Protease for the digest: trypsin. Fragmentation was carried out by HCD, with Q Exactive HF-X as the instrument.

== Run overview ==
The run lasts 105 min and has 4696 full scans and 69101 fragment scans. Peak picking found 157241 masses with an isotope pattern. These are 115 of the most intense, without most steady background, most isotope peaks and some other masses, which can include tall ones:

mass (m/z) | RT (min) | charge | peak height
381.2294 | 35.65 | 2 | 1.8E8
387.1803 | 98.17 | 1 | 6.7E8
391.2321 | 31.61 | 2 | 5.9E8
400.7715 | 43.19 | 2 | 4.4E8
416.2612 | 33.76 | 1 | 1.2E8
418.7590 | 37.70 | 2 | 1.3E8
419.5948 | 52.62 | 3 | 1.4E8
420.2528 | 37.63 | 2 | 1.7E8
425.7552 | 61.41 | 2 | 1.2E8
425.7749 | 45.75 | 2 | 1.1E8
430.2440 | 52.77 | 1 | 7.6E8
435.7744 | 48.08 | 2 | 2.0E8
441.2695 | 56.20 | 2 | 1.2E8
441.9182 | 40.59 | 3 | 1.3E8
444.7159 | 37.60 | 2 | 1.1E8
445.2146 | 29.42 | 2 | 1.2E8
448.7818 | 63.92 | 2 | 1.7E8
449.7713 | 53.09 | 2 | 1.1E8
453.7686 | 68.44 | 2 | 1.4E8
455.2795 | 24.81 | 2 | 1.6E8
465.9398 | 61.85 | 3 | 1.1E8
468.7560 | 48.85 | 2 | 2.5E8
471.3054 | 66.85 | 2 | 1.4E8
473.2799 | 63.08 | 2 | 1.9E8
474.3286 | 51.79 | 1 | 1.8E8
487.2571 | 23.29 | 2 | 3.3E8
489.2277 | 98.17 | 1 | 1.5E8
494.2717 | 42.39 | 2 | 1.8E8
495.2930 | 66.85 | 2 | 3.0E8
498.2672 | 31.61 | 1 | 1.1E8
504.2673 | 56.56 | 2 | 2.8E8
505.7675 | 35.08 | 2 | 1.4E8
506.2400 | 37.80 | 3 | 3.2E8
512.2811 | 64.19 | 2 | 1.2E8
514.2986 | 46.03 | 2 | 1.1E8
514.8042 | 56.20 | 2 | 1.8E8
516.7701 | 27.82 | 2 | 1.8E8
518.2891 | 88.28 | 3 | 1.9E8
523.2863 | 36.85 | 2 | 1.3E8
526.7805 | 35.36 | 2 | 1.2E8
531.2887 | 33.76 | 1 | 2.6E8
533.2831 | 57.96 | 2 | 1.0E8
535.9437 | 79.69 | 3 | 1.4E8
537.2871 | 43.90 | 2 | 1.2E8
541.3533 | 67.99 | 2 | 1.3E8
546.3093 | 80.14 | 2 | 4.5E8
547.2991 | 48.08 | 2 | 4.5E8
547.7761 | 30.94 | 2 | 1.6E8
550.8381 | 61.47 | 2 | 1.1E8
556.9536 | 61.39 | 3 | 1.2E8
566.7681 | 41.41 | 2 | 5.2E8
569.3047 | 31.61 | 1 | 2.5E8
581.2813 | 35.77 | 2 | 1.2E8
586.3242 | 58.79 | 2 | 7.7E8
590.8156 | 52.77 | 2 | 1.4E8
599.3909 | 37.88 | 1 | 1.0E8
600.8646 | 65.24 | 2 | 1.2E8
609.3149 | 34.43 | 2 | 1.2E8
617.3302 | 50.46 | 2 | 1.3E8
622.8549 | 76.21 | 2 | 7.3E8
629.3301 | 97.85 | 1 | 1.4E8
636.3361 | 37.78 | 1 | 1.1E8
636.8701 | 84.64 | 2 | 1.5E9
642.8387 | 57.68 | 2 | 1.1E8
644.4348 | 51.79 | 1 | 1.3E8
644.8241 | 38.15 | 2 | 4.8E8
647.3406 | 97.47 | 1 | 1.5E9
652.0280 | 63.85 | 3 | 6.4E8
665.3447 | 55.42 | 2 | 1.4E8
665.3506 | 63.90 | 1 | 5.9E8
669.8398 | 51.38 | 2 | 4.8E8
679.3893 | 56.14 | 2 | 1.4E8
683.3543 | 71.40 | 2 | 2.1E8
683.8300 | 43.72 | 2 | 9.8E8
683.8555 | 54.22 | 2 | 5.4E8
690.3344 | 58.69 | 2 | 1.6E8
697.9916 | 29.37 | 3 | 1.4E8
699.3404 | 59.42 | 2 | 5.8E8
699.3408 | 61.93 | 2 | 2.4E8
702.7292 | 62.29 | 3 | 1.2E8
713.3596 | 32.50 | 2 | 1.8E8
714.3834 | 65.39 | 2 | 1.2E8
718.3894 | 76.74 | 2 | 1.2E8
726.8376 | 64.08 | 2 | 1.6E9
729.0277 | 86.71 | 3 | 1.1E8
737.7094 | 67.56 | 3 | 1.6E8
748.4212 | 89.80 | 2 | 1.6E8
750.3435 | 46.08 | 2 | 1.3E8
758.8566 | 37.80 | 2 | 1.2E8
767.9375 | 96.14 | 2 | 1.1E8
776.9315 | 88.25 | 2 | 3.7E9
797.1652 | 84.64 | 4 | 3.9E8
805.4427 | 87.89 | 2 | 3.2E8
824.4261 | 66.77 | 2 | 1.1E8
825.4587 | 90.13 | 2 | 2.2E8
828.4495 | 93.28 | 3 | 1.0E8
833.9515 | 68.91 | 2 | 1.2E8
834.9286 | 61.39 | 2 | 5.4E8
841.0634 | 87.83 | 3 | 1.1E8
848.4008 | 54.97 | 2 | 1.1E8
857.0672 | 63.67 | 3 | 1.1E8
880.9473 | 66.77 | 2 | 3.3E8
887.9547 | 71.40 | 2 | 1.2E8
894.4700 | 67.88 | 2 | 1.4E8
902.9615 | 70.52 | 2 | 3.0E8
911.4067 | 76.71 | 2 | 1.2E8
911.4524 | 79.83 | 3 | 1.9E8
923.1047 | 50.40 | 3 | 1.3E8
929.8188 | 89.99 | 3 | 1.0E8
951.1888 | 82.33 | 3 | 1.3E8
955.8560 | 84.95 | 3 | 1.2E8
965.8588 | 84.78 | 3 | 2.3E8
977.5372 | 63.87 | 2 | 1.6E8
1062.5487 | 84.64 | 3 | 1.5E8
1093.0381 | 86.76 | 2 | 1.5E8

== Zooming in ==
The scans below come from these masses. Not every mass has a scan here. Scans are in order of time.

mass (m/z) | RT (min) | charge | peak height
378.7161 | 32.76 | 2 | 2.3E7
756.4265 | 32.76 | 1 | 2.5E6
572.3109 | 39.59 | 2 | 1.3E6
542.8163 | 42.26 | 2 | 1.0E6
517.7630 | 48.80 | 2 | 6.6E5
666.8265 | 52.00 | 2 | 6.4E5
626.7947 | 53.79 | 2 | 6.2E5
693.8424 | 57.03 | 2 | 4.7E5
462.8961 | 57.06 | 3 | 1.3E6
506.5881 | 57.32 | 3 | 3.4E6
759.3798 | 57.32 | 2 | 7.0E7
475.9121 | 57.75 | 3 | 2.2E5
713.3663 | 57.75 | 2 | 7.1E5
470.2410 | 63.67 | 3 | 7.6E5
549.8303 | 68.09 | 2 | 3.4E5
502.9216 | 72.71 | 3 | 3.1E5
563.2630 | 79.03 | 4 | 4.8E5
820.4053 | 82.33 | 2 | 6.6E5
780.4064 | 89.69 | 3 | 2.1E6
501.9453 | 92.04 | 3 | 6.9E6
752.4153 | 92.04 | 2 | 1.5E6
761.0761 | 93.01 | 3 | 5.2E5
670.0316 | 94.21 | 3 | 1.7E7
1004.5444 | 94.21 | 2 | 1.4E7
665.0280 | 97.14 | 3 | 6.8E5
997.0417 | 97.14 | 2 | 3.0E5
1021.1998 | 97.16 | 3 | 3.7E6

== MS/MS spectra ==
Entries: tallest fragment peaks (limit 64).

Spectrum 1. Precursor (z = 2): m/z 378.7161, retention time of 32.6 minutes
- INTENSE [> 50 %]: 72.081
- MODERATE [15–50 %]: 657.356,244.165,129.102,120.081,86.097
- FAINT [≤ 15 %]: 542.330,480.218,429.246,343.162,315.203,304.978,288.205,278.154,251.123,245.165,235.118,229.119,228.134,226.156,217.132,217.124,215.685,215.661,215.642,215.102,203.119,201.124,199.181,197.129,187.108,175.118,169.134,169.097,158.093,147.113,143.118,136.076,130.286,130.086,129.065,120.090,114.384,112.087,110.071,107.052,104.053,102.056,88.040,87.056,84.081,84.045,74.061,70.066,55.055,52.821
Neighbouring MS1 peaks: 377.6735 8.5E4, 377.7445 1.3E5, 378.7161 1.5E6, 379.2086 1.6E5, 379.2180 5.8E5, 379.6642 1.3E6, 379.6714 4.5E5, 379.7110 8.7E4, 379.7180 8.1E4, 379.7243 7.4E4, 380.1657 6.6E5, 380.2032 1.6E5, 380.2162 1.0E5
Candidates: {"VDLNAPK": 0.98}
Fragment assignments: 147.113 (y(1) +K), 244.165 (y(2) +P), 315.203 (y(3) +A), 429.246 (y(4) +N), 542.330 (y(5) +L), 657.356 (y(6) +D), 215.102 (b(2) +VD), 129.102 (y(1)-H2O), 130.086 (y(1)-NH3), 226.156 (y(2)-H2O), 187.108 (a(2)), 169.097 (int AP), 201.124 (int DL-CO), 228.134 (int LN), 229.119 (int DL), 343.162 (int DLN), 70.066 (Imm-P), 72.081 (Imm-V), 84.081 (Imm-K-NH3), 86.097 (Imm-L/I), 87.056 (Imm-N), 88.040 (Imm-D)

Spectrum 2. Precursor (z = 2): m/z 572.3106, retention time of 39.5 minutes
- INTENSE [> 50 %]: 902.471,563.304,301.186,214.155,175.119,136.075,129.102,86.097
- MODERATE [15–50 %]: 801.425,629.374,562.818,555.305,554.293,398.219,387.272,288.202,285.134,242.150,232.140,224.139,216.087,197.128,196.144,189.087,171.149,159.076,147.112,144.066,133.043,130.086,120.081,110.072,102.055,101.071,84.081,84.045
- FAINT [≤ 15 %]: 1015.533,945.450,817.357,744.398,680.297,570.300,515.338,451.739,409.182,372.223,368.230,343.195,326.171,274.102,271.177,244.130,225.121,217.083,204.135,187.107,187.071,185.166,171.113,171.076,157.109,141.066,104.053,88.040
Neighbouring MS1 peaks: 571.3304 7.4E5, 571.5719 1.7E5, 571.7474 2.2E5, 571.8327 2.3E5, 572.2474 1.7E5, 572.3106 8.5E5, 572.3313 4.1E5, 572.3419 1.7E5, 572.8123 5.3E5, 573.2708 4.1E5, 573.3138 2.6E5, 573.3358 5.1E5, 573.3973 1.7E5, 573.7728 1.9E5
Candidates: {"QLTGDNQVLR": 0.99}
Fragment assignments: 175.119 (y(1) +R), 288.202 (y(2) +L), 387.272 (y(3) +V), 515.338 (y(4) +Q), 629.374 (y(5) +N), 744.398 (y(6) +D), 801.425 (y(7) +G), 902.471 (y(8) +T), 451.739 (y(8)^2), 242.150 (b(2) +QL), 343.195 (b(3) +T), 157.109 (y(1)-H2O), 271.177 (y(2)-NH3), 224.139 (b(2)-H2O), 225.121 (b(2)-NH3), 326.171 (b(3)-NH3), 101.071 (a(1)), 214.155 (a(2)), 563.304 (p-H2O^2), 141.066 (int TG-H2O), 159.076 (int TG), 274.102 (int TGD), 84.045 (Imm-Q-NH3), 86.097 (Imm-L/I), 88.040 (Imm-D)

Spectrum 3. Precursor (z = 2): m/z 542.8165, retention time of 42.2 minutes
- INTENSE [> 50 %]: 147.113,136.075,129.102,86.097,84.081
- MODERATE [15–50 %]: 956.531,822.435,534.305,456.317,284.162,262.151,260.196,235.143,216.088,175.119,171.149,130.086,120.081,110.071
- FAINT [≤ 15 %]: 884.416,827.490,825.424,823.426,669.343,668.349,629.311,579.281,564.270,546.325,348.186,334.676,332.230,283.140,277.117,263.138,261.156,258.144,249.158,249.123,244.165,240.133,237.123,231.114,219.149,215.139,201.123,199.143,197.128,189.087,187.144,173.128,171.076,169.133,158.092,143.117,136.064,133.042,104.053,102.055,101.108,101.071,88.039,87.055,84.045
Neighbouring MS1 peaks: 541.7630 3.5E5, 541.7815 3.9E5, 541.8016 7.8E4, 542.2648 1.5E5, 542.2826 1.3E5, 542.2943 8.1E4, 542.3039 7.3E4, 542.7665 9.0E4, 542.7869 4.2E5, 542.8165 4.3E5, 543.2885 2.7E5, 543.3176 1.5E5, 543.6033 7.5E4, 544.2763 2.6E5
Candidates: {"KEELEPVLK": 0.99}
Fragment assignments: 147.113 (y(1) +K), 260.196 (y(2) +L), 456.317 (y(4) +PV), 827.490 (y(7) +ELE), 956.531 (y(8) +E), 258.144 (b(2) +KE), 629.311 (b(5) +ELE), 825.424 (b(7) +PV), 129.102 (y(1)-H2O), 130.086 (y(1)-NH3), 240.133 (b(2)-H2O), 101.108 (a(1)), 534.305 (p-NH3^2), 84.045 (Imm-E-H2O), 84.081 (Imm-K-NH3), 86.097 (Imm-L/I), 102.055 (Imm-E)

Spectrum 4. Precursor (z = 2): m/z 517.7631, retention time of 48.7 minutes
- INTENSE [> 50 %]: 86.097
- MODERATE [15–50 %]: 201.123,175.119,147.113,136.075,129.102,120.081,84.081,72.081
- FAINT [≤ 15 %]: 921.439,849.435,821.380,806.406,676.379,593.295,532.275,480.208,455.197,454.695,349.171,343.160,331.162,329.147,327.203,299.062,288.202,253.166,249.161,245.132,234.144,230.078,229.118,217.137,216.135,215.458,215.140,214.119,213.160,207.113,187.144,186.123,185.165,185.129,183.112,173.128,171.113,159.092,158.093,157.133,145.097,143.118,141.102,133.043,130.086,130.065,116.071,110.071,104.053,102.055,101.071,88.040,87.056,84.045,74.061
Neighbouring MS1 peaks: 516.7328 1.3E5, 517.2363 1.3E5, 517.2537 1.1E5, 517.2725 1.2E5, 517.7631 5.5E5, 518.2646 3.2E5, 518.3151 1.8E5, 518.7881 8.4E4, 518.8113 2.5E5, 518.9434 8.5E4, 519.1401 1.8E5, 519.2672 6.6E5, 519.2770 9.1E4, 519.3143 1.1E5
Candidates: {"LDNVLMDSK": 0.99}
Fragment assignments: 147.113 (y(1) +K), 234.144 (y(2) +S), 349.171 (y(3) +D), 480.208 (y(4) +M), 593.295 (y(5) +L), 806.406 (y(7) +NV), 921.439 (y(8) +D), 229.118 (b(2) +LD), 343.160 (b(3) +N), 129.102 (y(1)-H2O), 130.086 (y(1)-NH3), 216.135 (y(2)-H2O), 331.162 (y(3)-H2O), 201.123 (a(2)), 185.165 (int VL-CO), 186.123 (int NV-CO), 213.160 (int VL), 214.119 (int NV), 217.137 (int LM-CO), 230.078 (int DN), 245.132 (int LM), 327.203 (int NVL), 329.147 (int DNV), 72.081 (Imm-V), 84.081 (Imm-K-NH3), 86.097 (Imm-L/I), 87.056 (Imm-N), 88.040 (Imm-D), 104.053 (Imm-M)

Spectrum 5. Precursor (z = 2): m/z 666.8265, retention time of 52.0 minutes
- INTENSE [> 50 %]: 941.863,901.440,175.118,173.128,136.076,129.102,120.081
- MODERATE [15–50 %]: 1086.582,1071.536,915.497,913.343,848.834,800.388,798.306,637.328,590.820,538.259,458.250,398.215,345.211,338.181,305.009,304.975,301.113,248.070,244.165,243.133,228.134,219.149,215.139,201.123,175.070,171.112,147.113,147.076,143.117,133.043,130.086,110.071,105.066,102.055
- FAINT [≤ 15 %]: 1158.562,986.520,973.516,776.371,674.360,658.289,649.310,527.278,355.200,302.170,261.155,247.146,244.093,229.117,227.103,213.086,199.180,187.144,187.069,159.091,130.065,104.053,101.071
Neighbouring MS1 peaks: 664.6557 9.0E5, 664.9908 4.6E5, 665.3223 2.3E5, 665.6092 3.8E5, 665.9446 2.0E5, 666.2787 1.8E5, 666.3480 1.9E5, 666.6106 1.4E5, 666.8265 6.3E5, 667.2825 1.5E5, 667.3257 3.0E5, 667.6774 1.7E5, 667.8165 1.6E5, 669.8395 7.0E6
Candidates: {"SSSGLTYVAEYR": 0.99}
Fragment assignments: 175.118 (y(1) +R), 338.181 (y(2) +Y), 538.259 (y(4) +AE), 637.328 (y(5) +V), 800.388 (y(6) +Y), 901.440 (y(7) +T), 1071.536 (y(9) +GL), 1158.562 (y(10) +S), 175.070 (b(2) +SS), 244.093 (b(3)-H2O), 301.113 (b(4)-H2O), 147.076 (a(2)), 102.055 (Imm-E), 136.076 (Imm-Y)

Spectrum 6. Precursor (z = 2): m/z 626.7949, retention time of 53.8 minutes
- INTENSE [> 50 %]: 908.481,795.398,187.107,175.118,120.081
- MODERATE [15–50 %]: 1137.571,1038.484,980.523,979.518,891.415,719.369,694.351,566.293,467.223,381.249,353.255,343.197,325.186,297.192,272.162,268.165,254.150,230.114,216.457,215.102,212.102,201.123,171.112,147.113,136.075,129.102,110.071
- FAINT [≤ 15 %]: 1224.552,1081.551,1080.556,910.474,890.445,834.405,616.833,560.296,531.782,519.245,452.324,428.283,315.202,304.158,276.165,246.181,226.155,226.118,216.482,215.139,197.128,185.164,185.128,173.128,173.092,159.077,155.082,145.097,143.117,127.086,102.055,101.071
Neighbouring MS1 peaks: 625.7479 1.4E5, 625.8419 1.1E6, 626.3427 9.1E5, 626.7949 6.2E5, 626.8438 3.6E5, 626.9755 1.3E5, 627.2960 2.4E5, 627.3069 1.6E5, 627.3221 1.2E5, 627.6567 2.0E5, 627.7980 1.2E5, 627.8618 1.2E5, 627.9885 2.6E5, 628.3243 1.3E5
Candidates: {"DVFGDSLNETR": 0.99}
Fragment assignments: 175.118 (y(1) +R), 276.165 (y(2) +T), 519.245 (y(4) +NE), 719.369 (y(6) +SL), 834.405 (y(7) +D), 891.415 (y(8) +G), 1038.484 (y(9) +F), 1137.571 (y(10) +V), 215.102 (b(2) +DV), 187.107 (a(2)), 102.055 (Imm-E), 120.081 (Imm-F)
Probable second peptide in the scan: LGTALTQVYER/2 at m/z 625.84, with 171.112 (b(2)), 272.162 (b(3)), 304.158 (y(2)), 343.197 (b(4)), 467.223 (y(3)), 566.293 (y(4)), 694.351 (y(5)), 795.398 (y(6)), 908.481 (y(7)), 979.518 (y(8))

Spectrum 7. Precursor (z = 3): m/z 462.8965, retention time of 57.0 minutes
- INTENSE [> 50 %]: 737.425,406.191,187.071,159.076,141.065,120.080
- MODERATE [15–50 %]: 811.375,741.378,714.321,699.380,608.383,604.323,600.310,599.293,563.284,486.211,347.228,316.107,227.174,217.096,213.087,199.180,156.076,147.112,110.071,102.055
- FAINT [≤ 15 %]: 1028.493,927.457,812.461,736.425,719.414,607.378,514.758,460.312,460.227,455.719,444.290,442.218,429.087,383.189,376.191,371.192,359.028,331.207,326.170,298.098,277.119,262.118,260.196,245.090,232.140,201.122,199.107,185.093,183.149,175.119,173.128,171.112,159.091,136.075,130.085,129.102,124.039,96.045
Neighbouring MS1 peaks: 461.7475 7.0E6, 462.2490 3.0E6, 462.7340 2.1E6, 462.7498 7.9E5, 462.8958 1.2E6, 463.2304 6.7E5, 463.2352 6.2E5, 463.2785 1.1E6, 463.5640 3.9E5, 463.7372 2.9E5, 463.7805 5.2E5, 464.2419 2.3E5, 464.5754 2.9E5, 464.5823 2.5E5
Candidates: {"FNPTWHC[Carbamidomethyl]IVGR": 0.99}
Fragment assignments: 175.119 (y(1) +R), 232.140 (y(2) +G), 331.207 (y(3) +V), 444.290 (y(4) +I), 604.323 (y(5) +C[Carbamidomethyl]), 741.378 (y(6) +H), 371.192 (y(6)^2), 927.457 (y(7) +W), 1028.493 (y(8) +T), 514.758 (y(8)^2), 563.284 (y(9)^2 +P), 262.118 (b(2) +FN), 455.719 (y(7)-NH3^2), 245.090 (b(2)-NH3), 110.071 (Imm-H), 120.080 (Imm-F), 159.091 (Imm-W)

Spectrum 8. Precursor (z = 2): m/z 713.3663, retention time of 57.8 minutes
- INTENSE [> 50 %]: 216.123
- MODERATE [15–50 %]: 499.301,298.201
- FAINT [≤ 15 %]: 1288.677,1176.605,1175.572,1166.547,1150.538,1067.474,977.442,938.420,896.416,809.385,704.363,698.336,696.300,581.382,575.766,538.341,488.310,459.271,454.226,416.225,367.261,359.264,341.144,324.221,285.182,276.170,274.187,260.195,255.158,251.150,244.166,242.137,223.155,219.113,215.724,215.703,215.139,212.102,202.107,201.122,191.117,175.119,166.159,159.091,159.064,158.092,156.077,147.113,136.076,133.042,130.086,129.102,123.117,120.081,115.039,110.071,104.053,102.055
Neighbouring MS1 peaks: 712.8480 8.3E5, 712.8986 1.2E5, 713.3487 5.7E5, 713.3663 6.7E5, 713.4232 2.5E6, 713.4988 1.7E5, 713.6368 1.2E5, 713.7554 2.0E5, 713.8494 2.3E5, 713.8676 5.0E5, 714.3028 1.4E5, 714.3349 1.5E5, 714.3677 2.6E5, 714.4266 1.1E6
Candidates: {"HLTDDNLEEVLK": 0.99}
Fragment assignments: 147.113 (y(1) +K), 260.195 (y(2) +L), 359.264 (y(3) +V), 488.310 (y(4) +E), 1175.572 (y(10)), 1288.677 (y(11) +L), 251.150 (b(2) +HL), 696.300 (b(6)), 809.385 (b(7) +L), 938.420 (b(8) +E), 1067.474 (b(9) +E), 1166.547 (b(10) +V), 129.102 (y(1)-H2O), 130.086 (y(1)-NH3), 223.155 (a(2)), 704.363 (p-H2O^2), 102.055 (Imm-E), 110.071 (Imm-H)

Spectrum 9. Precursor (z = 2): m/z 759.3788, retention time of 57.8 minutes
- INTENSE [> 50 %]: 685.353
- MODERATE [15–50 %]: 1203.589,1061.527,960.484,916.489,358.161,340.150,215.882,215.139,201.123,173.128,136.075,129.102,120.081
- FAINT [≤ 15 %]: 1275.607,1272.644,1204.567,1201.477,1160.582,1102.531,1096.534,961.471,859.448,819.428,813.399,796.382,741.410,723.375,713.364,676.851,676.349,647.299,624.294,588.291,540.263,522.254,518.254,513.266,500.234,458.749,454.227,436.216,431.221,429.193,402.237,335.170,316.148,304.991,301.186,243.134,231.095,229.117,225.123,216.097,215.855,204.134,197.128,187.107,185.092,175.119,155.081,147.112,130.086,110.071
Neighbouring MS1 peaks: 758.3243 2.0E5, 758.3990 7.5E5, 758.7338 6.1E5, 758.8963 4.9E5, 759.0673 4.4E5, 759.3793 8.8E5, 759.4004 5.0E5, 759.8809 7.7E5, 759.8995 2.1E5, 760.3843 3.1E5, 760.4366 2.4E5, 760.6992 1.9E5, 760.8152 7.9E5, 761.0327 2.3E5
Candidates: {"E[Methyl]VDVTFQPGETGPK": 0.85, "none of these": 0.15}
Fragment assignments: 147.112 (y(1) +K), 301.186 (y(3) +GP), 402.237 (y(4) +T), 588.291 (y(6) +GE), 685.353 (y(7) +P), 813.399 (y(8) +Q), 960.484 (y(9) +F), 1061.527 (y(10) +T), 1160.582 (y(11) +V), 1275.607 (y(12) +D), 243.134 (b(2) +E[Methyl]V), 358.161 (b(3) +D), 129.102 (y(1)-H2O), 130.086 (y(1)-NH3), 513.266 (y(5)-H2O), 796.382 (y(8)-NH3), 522.254 (y(10)-H2O^2), 225.123 (b(2)-H2O), 340.150 (b(3)-H2O), 540.263 (b(5)-H2O), 215.139 (a(2)), 155.081 (int PG), 173.128 (int VT-CO), 201.123 (int VT), 231.095 (int ET), 316.148 (int DVT), 120.081 (Imm-F)

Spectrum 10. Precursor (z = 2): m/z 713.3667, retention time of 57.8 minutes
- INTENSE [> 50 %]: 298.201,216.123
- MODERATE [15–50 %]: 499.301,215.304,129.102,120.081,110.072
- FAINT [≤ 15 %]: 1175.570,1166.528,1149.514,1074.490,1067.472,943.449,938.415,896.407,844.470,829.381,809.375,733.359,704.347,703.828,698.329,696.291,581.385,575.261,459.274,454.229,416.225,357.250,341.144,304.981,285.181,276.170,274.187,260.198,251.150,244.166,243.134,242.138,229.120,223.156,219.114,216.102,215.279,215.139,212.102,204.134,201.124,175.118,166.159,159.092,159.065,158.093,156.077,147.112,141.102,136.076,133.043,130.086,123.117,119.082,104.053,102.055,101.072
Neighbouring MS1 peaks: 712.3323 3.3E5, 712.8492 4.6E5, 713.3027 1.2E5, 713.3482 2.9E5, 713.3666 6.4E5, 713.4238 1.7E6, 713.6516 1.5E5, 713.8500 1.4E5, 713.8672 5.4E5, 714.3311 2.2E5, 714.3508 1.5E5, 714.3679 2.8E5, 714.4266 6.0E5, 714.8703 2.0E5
The same precursor as scan 8 and at about the same time. Shared peaks include that scan's b(6), b(7), b(8), b(9), b(10), y(1), y(2) and y(10).
Candidates: {"HLTDDNLEEVLK": 0.99}
Fragment assignments: 147.112 (y(1) +K), 260.198 (y(2) +L), 844.470 (y(7)), 1175.570 (y(10) +TDD), 251.150 (b(2) +HL), 696.291 (b(6)), 809.375 (b(7) +L), 938.415 (b(8) +E), 1067.472 (b(9) +E), 1166.528 (b(10) +V), 129.102 (y(1)-H2O), 130.086 (y(1)-NH3), 1149.514 (b(10)-NH3), 575.261 (b(10)-NH3^2), 223.156 (a(2)), 704.347 (p-H2O^2), 102.055 (Imm-E), 110.072 (Imm-H)

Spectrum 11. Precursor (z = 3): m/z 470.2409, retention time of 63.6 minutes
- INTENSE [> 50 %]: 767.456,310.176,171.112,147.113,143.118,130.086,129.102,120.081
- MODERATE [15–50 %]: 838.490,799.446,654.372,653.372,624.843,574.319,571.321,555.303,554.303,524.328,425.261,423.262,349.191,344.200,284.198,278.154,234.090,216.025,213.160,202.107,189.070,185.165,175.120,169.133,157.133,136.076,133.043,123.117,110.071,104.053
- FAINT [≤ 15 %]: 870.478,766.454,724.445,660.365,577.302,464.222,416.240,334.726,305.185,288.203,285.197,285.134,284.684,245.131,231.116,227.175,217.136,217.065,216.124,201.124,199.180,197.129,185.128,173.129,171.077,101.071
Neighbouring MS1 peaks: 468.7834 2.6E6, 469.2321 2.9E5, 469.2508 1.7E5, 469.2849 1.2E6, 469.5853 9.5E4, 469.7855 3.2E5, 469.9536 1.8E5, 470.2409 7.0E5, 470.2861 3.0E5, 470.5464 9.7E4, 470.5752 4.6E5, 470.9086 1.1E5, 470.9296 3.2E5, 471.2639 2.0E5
Candidates: {"C[Carbamidomethyl]TGFRPILDAMK": 0.99}
Fragment assignments: 147.113 (y(1) +K), 278.154 (y(2) +M), 349.191 (y(3) +A), 464.222 (y(4) +D), 577.302 (y(5) +L), 574.319 (y(10)^2), 624.843 (y(11)^2 +T), 129.102 (y(1)-H2O), 130.086 (y(1)-NH3), 133.043 (a(1)), 234.090 (a(2)), 104.053 (Imm-M), 120.081 (Imm-F)

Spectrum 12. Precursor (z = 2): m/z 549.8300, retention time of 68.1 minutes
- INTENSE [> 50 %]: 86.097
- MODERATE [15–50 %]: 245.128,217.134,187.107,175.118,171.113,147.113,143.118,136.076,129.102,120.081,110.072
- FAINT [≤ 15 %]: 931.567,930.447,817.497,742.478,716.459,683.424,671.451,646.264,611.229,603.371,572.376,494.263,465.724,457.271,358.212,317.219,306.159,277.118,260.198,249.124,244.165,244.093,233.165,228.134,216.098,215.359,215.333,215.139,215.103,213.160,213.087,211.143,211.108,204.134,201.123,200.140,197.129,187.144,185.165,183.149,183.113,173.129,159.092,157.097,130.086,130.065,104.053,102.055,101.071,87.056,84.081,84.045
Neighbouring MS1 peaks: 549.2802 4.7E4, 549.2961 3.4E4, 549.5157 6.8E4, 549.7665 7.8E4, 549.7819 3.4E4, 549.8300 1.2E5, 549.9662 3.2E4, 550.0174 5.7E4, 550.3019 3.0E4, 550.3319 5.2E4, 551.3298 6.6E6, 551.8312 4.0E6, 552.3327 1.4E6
Candidates: {"INEAVAALLGK": 0.90}
Fragment assignments: 147.113 (y(1) +K), 204.134 (y(2) +G), 317.219 (y(3) +L), 572.376 (y(6) +AAL), 671.451 (y(7) +V), 742.478 (y(8) +A), 228.134 (b(2) +IN), 129.102 (y(1)-H2O), 130.086 (y(1)-NH3), 187.107 (y(2)-NH3), 211.108 (b(2)-NH3), 200.140 (a(2)), 84.045 (Imm-E-H2O), 84.081 (Imm-K-NH3), 86.097 (Imm-L/I), 87.056 (Imm-N), 102.055 (Imm-E)

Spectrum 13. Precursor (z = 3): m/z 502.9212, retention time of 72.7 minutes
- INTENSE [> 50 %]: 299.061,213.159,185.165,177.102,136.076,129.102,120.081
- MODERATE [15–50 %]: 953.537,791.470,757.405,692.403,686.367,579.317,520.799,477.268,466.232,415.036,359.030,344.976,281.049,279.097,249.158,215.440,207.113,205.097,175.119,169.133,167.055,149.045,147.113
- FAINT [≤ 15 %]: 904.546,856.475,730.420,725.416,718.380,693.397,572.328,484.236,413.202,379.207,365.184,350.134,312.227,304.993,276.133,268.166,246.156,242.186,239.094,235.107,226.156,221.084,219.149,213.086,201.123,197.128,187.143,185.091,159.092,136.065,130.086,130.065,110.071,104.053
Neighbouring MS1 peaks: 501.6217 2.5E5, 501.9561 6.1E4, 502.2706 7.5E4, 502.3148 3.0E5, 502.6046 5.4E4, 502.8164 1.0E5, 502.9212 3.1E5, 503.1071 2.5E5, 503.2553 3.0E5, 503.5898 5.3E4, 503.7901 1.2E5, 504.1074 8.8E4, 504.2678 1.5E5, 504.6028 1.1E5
Candidates: {"GFAYDPVANFHLR": 0.99}
Fragment assignments: 175.119 (y(1) +R), 572.328 (y(4) +FHL), 686.367 (y(5) +N), 757.405 (y(6) +A), 379.207 (y(6)^2), 856.475 (y(7) +V), 953.537 (y(8) +P), 477.268 (y(8)^2), 205.097 (b(2) +GF), 276.133 (b(3) +A), 177.102 (a(2)), 268.166 (int PVA), 350.134 (int AYD), 110.071 (Imm-H), 120.081 (Imm-F), 136.076 (Imm-Y)

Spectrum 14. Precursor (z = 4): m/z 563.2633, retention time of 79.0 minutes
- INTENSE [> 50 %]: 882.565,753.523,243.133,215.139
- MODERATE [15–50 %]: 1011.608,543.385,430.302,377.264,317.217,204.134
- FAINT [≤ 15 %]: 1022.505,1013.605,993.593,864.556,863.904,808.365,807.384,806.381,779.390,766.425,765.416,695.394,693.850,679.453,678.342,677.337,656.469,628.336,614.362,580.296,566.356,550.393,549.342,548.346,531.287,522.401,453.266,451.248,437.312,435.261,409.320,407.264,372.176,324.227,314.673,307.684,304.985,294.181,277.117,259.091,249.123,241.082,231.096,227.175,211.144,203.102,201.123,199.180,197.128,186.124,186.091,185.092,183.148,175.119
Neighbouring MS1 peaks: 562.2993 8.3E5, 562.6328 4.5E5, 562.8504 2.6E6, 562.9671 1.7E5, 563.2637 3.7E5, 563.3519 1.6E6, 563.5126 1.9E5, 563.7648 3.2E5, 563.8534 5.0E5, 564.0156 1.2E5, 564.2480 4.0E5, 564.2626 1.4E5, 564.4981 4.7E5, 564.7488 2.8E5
Candidates: {"FETEENNGVAHFLEHMAFK": 0.90}
Fragment assignments: 294.181 (y(2) +FK), 1022.505 (y(8)), 580.296 (y(9)^2 +H), 693.850 (y(12)^2 +GVA), 277.117 (b(2) +FE), 863.904 (y(15)-NH3^2), 249.123 (a(2))
Probable second peptide in the scan: LEEPILLLGK/2 at m/z 562.85, with 204.134 (y(2)), 243.133 (b(2)), 317.217 (y(3)), 372.176 (b(3)), 430.302 (y(4)), 543.385 (y(5)), 656.469 (y(6)), 695.394 (b(6)), 753.523 (y(7)), 882.565 (y(8)), 1011.608 (y(9))

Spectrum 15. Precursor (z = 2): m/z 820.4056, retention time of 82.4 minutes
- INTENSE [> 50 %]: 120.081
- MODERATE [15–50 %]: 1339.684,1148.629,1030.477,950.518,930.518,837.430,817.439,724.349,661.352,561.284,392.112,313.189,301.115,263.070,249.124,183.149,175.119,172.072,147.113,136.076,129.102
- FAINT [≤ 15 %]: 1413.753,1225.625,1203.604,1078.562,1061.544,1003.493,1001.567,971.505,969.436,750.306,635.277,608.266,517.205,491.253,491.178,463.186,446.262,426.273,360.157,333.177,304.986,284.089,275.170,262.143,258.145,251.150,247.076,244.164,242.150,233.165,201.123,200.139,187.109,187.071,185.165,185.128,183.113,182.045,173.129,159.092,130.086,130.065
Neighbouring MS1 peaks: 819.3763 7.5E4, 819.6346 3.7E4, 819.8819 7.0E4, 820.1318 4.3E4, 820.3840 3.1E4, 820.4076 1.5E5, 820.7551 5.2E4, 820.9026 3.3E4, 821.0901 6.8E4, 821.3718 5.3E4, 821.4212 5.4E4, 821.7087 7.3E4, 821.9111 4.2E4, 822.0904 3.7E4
Candidates: {"NGENFQLLYDLADK": 0.99}
Fragment assignments: 147.113 (y(1) +K), 262.143 (y(2) +D), 333.177 (y(3) +A), 446.262 (y(4) +L), 561.284 (y(5) +D), 724.349 (y(6) +Y), 837.430 (y(7) +L), 950.518 (y(8) +L), 1078.562 (y(9) +Q), 1225.625 (y(10) +F), 1339.684 (y(11) +N), 172.072 (b(2) +NG), 301.115 (b(3) +E), 129.102 (y(1)-H2O), 130.086 (y(1)-NH3), 1061.544 (y(9)-NH3), 661.352 (y(11)-H2O^2), 284.089 (b(3)-NH3), 185.128 (int LA), 187.071 (int GE), 242.150 (int QL), 120.081 (Imm-F), 136.076 (Imm-Y)

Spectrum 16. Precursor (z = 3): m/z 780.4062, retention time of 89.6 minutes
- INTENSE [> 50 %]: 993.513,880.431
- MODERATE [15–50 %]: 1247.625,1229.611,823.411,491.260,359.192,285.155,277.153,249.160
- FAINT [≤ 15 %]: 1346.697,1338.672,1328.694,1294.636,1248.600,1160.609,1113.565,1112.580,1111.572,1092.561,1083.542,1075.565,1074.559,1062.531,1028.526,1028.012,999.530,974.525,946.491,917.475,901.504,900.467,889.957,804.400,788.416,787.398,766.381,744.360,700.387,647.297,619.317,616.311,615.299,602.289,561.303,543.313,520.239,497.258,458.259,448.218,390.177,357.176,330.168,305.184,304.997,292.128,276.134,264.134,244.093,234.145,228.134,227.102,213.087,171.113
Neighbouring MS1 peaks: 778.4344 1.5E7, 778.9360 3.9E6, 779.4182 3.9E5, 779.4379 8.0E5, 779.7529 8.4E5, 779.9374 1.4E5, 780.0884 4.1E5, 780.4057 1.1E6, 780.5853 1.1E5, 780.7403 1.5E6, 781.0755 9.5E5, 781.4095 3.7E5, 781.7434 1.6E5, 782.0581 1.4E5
Candidates: {"GVQYLNEIKDSVIGGFQWASK": 0.99}
Fragment assignments: 234.145 (y(2) +SK), 305.184 (y(3) +A), 491.260 (y(4) +W), 619.317 (y(5) +Q), 766.381 (y(6) +F), 823.411 (y(7) +G), 880.431 (y(8) +G), 993.513 (y(9) +I), 497.258 (y(9)^2), 1294.636 (y(12) +DSV), 889.957 (y(16)^2), 946.491 (y(17)^2 +L), 1028.012 (y(18)^2 +Y), 285.155 (b(3) +GVQ), 448.218 (b(4) +Y), 561.303 (b(5) +L), 804.400 (b(7) +NE), 917.475 (b(8) +I), 1160.609 (b(10) +KD), 1247.625 (b(11) +S), 1346.697 (b(12) +V), 602.289 (y(5)-NH3), 1074.559 (y(10)-H2O), 1075.565 (y(10)-NH3), 1083.542 (y(19)-NH3^2), 1028.526 (b(9)-NH3), 1229.611 (b(11)-H2O), 1328.694 (b(12)-H2O), 171.113 (int IG), 228.134 (int VQ), 244.093 (int NE), 249.160 (int YL-CO), 264.134 (int QY-CO), 276.134 (int FQ), 277.153 (int YL), 292.128 (int QY), 357.176 (int LNE), 390.177 (int GGFQ), 520.239 (int YLNE)

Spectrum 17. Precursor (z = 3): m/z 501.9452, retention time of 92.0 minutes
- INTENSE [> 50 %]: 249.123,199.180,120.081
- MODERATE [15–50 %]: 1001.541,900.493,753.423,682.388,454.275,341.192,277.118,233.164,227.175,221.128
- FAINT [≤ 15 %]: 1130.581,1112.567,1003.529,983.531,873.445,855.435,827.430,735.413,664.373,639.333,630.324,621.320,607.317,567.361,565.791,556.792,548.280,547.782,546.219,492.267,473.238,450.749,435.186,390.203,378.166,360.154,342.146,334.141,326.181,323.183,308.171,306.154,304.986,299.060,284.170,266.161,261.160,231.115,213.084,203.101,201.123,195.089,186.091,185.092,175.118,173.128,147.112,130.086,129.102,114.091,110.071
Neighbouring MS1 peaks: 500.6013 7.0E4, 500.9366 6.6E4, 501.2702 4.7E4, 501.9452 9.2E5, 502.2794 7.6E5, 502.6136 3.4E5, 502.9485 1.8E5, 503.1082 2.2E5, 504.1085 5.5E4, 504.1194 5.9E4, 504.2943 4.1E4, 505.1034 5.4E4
Candidates: no reliable match

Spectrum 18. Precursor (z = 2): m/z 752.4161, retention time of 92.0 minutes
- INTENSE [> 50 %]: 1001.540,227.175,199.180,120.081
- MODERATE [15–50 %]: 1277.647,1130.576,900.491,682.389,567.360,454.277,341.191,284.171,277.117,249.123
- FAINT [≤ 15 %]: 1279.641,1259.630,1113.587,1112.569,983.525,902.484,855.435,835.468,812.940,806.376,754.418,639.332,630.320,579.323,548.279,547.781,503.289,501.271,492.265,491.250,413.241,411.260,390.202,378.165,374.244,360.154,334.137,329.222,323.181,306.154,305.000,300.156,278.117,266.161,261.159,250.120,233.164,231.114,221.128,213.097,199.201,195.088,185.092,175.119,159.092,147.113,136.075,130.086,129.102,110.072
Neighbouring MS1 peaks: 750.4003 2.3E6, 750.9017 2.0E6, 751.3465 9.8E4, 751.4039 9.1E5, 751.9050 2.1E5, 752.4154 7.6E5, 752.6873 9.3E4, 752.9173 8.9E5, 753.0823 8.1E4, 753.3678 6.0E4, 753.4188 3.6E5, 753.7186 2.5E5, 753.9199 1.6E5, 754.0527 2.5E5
Candidates: no peptide assigned

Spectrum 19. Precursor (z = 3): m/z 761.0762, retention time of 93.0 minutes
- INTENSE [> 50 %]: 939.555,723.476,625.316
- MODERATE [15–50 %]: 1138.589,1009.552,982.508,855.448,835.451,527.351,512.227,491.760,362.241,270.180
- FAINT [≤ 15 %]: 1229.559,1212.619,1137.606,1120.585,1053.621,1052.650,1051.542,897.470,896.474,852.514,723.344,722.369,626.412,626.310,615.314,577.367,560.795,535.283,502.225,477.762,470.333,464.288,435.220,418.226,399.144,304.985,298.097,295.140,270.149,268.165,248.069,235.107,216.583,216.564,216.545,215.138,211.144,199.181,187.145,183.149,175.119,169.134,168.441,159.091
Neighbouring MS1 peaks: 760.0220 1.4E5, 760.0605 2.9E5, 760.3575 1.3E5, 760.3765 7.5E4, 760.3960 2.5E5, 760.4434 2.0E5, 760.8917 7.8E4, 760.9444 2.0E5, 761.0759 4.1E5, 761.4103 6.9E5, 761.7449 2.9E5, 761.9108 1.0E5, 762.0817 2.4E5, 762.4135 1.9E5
Candidates: {"TC[Carbamidomethyl]HILPLFSC[Carbamidomethyl]LSEPVGPLIK": 0.99}
Fragment assignments: 187.145 (y(3)^2 +LIK), 470.333 (y(4) +P), 527.351 (y(5) +G), 626.412 (y(6) +V), 723.476 (y(7) +P), 362.241 (y(7)^2), 852.514 (y(8) +E), 939.555 (y(9) +S), 1052.650 (y(10) +L), 399.144 (b(3) +TC[Carbamidomethyl]H), 512.227 (b(4) +I), 625.316 (b(5) +L), 722.369 (b(6) +P), 835.451 (b(7) +L), 418.226 (b(7)^2), 982.508 (b(8) +F), 491.760 (b(8)^2), 535.283 (b(9)^2 +S), 1229.559 (b(10) +C[Carbamidomethyl]), 1051.542 (b(9)-H2O), 183.149 (int LP-CO), 211.144 (int LP), 235.107 (int FS), 248.069 (int SC[Carbamidomethyl]), 268.165 (int GPL), 298.097 (int C[Carbamidomethyl]H), 464.288 (int PVGPL), 577.367 (int PVGPLI)

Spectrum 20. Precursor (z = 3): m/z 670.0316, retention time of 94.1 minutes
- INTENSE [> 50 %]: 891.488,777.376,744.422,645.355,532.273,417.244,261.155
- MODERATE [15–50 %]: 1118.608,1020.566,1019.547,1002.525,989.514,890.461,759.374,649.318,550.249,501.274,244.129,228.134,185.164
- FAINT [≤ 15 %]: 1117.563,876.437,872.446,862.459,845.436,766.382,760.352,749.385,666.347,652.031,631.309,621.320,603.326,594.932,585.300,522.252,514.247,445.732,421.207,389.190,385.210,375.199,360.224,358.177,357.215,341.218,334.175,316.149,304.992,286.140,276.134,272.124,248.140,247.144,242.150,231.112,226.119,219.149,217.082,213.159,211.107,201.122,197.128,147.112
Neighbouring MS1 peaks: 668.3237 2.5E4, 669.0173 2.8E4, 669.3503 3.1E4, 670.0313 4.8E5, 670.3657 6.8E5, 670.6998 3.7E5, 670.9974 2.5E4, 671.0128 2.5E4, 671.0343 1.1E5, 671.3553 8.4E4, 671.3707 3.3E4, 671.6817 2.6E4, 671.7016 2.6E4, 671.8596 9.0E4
Candidates: {"LGYSEVQLVQFVIDGVNK": 0.99}
Fragment assignments: 147.112 (y(1) +K), 261.155 (y(2) +N), 360.224 (y(3) +V), 417.244 (y(4) +G), 532.273 (y(5) +D), 645.355 (y(6) +I), 744.422 (y(7) +V), 891.488 (y(8) +F), 1019.547 (y(9) +Q), 1118.608 (y(10) +V), 334.175 (b(3) +LGY), 421.207 (b(4) +S), 550.249 (b(5) +E), 649.318 (b(6) +V), 777.376 (b(7) +Q), 890.461 (b(8) +L), 244.129 (y(2)-NH3), 1002.525 (y(9)-NH3), 501.274 (y(9)-H2O^2), 631.309 (b(6)-H2O), 760.352 (b(7)-NH3), 872.446 (b(8)-H2O), 522.252 (a(5)), 621.320 (a(6)), 749.385 (a(7)), 862.459 (a(8)), 185.164 (int LV-CO), 213.159 (int LV), 217.082 (int SE), 219.149 (int FV-CO), 228.134 (int VQ), 242.150 (int QL), 247.144 (int FV), 248.140 (int QF-CO), 272.124 (int DGV), 276.134 (int QF), 286.140 (int IDG), 316.149 (int SEV), 341.218 (int VQL), 375.199 (int VQF), 385.210 (int VIDG)

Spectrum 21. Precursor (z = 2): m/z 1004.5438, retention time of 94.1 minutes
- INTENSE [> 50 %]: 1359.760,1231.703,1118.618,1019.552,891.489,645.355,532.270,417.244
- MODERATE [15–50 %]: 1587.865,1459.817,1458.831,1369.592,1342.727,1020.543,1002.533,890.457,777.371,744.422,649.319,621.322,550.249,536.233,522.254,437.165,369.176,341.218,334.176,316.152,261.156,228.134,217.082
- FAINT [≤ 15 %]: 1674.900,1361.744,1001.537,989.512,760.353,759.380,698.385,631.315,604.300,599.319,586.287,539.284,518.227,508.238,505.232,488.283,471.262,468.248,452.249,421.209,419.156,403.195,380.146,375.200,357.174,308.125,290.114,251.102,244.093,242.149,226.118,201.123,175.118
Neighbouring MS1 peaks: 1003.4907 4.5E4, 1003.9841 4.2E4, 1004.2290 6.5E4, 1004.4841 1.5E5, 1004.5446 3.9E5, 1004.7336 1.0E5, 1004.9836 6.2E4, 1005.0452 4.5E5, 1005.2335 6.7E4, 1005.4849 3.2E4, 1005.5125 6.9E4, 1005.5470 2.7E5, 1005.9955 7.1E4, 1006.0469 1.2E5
Same neutral mass as scan 20, at another charge and at about the same time. The peaks in common include scan 20's y(2), y(4), y(5), y(6), y(7), y(8), y(9) and y(10).
Candidates: {"LGYSEVQLVQFVIDGVNK": 0.99}
Fragment assignments: 261.156 (y(2) +NK), 417.244 (y(4) +GV), 532.270 (y(5) +D), 645.355 (y(6) +I), 744.422 (y(7) +V), 891.489 (y(8) +F), 1019.552 (y(9) +Q), 1118.618 (y(10) +V), 1231.703 (y(11) +L), 1359.760 (y(12) +Q), 1458.831 (y(13) +V), 1587.865 (y(14) +E), 1674.900 (y(15) +S), 334.176 (b(3) +LGY), 421.209 (b(4) +S), 550.249 (b(5) +E), 649.319 (b(6) +V), 777.371 (b(7) +Q), 890.457 (b(8) +L), 989.512 (b(9) +V), 1001.537 (y(9)-H2O), 1002.533 (y(9)-NH3), 1342.727 (y(12)-NH3), 403.195 (b(4)-H2O), 631.315 (b(6)-H2O), 760.353 (b(7)-NH3), 522.254 (a(5)), 621.322 (a(6)), 217.082 (int SE), 228.134 (int VQ), 242.149 (int QL), 251.102 (int YS), 290.114 (int GYS-H2O), 308.125 (int GYS), 316.152 (int SEV), 341.218 (int VQL), 357.174 (int EVQ), 375.200 (int VQF), 380.146 (int YSE), 437.165 (int GYSE), 488.283 (int LVQF)

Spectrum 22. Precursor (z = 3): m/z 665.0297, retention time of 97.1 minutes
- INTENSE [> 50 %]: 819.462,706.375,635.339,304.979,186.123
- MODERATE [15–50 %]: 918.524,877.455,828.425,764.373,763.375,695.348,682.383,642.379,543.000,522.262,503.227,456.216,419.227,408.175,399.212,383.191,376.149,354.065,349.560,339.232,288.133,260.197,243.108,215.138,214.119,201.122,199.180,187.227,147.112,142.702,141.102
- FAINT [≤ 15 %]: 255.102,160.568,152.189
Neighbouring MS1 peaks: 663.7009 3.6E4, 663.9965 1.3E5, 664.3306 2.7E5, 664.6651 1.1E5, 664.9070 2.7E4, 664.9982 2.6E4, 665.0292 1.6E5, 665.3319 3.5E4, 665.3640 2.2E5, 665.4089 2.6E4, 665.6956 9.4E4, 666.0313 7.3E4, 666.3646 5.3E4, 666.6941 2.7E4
Candidates: {"NVGNAILYETVLAIM[Oxidation]DIK": 0.99}
Fragment assignments: 147.112 (y(1) +K), 260.197 (y(2) +I), 522.262 (y(4) +M[Oxidation]D), 635.339 (y(5) +I), 706.375 (y(6) +A), 819.462 (y(7) +L), 918.524 (y(8) +V), 214.119 (b(2) +NV), 456.216 (b(5) +GNA), 682.383 (b(7) +IL), 642.379 (y(6)-CH4SO), 828.425 (b(8)-NH3), 186.123 (a(2)), 201.122 (int TV), 243.108 (int GNA), 376.149 (int IM[Oxidation]D)

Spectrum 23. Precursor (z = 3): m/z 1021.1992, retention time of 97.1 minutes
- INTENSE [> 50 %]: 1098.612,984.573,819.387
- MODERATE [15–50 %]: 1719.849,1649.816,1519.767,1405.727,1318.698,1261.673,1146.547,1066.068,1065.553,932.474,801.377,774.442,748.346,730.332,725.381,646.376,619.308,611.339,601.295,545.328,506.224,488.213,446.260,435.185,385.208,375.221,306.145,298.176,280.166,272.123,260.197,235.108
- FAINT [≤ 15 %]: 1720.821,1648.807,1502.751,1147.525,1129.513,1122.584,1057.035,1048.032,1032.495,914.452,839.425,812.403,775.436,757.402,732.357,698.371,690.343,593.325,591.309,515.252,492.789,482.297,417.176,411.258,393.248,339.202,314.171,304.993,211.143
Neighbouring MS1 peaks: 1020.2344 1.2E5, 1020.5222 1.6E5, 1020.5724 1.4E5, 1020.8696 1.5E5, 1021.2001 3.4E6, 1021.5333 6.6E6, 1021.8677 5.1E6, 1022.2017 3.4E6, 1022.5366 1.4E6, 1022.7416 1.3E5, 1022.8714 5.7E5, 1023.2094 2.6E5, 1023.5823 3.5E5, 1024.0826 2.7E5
Candidates: {"SFAEALEAIPLSLAENSGYNPIQTVADIK": 0.99}
Fragment assignments: 260.197 (y(2) +IK), 375.221 (y(3) +D), 446.260 (y(4) +A), 545.328 (y(5) +V), 646.376 (y(6) +T), 774.442 (y(7) +Q), 984.573 (y(9) +PI), 492.789 (y(9)^2), 1098.612 (y(10) +N), 1261.673 (y(11) +Y), 1318.698 (y(12) +G), 1405.727 (y(13) +S), 1519.767 (y(14) +N), 1648.807 (y(15) +E), 1719.849 (y(16) +A), 1065.553 (y(20)^2), 235.108 (b(2) +SF), 306.145 (b(3) +A), 435.185 (b(4) +E), 506.224 (b(5) +A), 619.308 (b(6) +L), 748.346 (b(7) +E), 819.387 (b(8) +A), 932.474 (b(9) +I), 757.402 (y(7)-NH3), 1502.751 (y(14)-NH3), 1057.035 (y(20)-NH3^2), 417.176 (b(4)-H2O), 488.213 (b(5)-H2O), 601.295 (b(6)-H2O), 730.332 (b(7)-H2O), 801.377 (b(8)-H2O), 914.452 (b(9)-H2O), 591.309 (a(6)), 211.143 (int IP), 272.123 (int AEA), 280.166 (int PLS-H2O), 298.176 (int PLS), 314.171 (int EAL), 339.202 (int PIQ), 385.208 (int AEAL), 411.258 (int IPLS), 482.297 (int PLSLA), 611.339 (int PLSLAE), 1649.816 (y(15) iso1)

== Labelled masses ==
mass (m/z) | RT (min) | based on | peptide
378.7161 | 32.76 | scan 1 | VDLNAPK
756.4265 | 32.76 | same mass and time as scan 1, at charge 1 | VDLNAPK
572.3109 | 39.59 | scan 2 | QLTGDNQVLR
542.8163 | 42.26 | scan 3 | KEELEPVLK
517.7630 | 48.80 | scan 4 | LDNVLMDSK
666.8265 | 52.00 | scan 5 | SSSGLTYVAEYR
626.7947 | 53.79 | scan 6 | DVFGDSLNETR
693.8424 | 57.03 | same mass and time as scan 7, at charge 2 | FNPTWHC[Carbamidomethyl]IVGR
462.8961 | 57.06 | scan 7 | FNPTWHC[Carbamidomethyl]IVGR
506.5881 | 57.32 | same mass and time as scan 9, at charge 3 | E[Methyl]VDVTFQPGETGPK
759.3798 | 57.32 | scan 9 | E[Methyl]VDVTFQPGETGPK
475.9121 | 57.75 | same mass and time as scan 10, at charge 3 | HLTDDNLEEVLK
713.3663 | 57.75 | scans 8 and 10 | HLTDDNLEEVLK
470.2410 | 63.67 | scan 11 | C[Carbamidomethyl]TGFRPILDAMK
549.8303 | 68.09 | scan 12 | INEAVAALLGK
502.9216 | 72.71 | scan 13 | GFAYDPVANFHLR
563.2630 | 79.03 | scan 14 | FETEENNGVAHFLEHMAFK
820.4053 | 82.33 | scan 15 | NGENFQLLYDLADK
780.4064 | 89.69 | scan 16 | GVQYLNEIKDSVIGGFQWASK
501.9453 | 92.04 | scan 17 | unknown
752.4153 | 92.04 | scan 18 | unknown
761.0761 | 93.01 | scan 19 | TC[Carbamidomethyl]HILPLFSC[Carbamidomethyl]LSEPVGPLIK
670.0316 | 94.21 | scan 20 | LGYSEVQLVQFVIDGVNK
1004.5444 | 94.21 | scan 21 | LGYSEVQLVQFVIDGVNK
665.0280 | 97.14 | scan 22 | NVGNAILYETVLAIM[Oxidation]DIK
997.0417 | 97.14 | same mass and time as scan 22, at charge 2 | NVGNAILYETVLAIM[Oxidation]DIK
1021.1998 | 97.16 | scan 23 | SFAEALEAIPLSLAENSGYNPIQTVADIK